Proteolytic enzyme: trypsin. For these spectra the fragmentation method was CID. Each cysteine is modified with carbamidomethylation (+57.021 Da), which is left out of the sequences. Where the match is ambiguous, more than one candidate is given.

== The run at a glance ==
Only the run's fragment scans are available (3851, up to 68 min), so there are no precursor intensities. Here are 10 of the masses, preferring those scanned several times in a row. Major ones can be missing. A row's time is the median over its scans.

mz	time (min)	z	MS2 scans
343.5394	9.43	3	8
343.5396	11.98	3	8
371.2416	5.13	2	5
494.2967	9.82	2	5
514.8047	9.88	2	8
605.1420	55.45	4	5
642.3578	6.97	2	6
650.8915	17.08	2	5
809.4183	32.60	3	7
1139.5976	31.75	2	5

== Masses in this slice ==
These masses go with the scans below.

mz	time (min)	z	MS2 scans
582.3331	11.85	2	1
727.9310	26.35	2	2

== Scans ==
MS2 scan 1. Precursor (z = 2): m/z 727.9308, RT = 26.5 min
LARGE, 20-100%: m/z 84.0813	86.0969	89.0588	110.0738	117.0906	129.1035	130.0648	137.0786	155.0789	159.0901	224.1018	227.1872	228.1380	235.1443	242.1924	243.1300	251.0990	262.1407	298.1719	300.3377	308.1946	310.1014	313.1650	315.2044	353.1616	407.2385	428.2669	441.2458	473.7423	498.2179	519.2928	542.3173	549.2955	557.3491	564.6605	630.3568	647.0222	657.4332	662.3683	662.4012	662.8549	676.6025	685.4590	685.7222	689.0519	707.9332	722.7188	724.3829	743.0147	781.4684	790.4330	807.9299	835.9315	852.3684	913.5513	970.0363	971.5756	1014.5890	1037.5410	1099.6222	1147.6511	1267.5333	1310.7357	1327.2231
Peptide matches:
1) KVQWGIIPSWIK | 40%
What each peak is: 84.0813 -> K-NH3 immonium, 86.0969 -> L/I immonium, 129.1035 -> y1-H2O+, 159.0901 -> W immonium, 428.2669 -> y3-H2O+, 542.3173 -> b4+, 630.3568 -> y5+, 913.5513 -> y8+, 1099.6222 -> y9+

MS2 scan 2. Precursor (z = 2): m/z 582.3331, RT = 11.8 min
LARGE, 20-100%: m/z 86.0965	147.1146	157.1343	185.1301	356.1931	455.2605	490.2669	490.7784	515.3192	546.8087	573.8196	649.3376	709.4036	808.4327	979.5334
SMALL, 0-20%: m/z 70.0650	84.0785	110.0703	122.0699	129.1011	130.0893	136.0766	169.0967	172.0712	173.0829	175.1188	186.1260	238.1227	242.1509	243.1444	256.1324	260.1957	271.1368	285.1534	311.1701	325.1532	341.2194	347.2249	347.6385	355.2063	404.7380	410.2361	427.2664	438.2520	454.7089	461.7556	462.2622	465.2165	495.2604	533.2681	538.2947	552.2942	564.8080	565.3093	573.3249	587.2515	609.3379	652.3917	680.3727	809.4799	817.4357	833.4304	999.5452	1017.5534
Peptide matches:
1) ALGNVGHPASIK | 99%
What each peak is: 70.0650 -> P immonium, 86.0965 -> L/I immonium, 110.0703 -> H immonium, 129.1011 -> y1-H2O+, 147.1146 -> y1+, 157.1343 -> a2+, 169.0967 -> PA internal, 172.0712 -> GN internal, 185.1301 -> b2+, 242.1509 -> b3+, 260.1957 -> y2+, 285.1534 -> LGN internal, 347.2249 -> y3+, 355.2063 -> y7++, 356.1931 -> b4+, 404.7380 -> y8++, 427.2664 -> a5+, 455.2605 -> b5+, 461.7556 -> y9++, 490.2669 -> y10++, 495.2604 -> b6-NH3+, 515.3192 -> y5+, 538.2947 -> y11-NH3++, 546.8087 -> y11++, 573.3249 -> prec-H2O++, 573.8196 -> prec-NH3++, 649.3376 -> b7+, 709.4036 -> y7+, 817.4357 -> b9+, 979.5334 -> y10+, 999.5452 -> b11-H2O+, 1017.5534 -> b11+
Likely interfering peptide: SDNRNQGYQATAYVR, 3+, precursor 581.61. Ions: 175.1188 -> y1+, 587.2515 -> b5+, 609.3379 -> y5+, 680.3727 -> y6+, 808.4327 -> y7+

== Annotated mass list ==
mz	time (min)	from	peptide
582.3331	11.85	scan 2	ALGNVGHPASIK
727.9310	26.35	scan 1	KVQWGIIPSWIK (only a guess)